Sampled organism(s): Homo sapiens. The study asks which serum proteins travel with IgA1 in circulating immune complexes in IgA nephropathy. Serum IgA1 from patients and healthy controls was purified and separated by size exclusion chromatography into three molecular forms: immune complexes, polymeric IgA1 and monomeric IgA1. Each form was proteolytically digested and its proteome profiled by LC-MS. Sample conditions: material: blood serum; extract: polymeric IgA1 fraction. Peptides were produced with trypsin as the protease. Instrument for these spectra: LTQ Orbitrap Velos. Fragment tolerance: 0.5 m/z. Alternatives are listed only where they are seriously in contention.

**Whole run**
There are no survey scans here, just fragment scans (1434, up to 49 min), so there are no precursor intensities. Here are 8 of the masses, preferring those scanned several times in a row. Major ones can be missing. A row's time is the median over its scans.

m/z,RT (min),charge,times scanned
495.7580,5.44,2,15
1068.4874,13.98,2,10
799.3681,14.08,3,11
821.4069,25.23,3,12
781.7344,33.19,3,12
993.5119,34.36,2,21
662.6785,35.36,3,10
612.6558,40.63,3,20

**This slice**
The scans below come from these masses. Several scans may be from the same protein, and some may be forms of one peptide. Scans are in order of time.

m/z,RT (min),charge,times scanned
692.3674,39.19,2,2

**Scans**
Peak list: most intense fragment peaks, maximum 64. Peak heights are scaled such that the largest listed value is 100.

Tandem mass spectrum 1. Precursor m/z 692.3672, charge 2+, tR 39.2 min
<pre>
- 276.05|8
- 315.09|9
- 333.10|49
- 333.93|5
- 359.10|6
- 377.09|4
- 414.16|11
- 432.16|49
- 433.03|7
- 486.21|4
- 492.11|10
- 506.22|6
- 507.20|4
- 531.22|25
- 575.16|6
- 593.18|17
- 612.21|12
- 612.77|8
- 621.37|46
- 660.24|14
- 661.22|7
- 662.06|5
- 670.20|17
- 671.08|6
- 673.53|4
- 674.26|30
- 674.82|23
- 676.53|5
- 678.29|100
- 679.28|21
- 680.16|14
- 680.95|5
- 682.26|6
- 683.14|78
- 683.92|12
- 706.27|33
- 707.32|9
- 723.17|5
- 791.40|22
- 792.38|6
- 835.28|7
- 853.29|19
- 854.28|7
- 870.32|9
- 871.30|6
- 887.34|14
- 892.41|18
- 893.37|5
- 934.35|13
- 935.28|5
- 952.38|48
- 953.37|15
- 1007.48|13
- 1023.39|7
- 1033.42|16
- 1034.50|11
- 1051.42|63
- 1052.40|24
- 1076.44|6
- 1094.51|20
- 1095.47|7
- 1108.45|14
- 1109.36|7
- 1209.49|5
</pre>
Fragment ions: no assignments
Call: none found

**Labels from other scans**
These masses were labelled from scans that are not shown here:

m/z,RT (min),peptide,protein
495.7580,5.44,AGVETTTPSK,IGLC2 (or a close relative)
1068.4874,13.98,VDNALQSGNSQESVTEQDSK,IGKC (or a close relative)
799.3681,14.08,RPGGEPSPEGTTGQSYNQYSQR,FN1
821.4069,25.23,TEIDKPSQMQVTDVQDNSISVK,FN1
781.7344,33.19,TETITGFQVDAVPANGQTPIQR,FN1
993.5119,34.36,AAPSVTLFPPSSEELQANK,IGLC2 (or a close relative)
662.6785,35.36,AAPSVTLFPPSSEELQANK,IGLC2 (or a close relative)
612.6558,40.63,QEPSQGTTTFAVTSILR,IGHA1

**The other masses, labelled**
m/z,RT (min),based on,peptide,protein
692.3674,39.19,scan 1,no label,-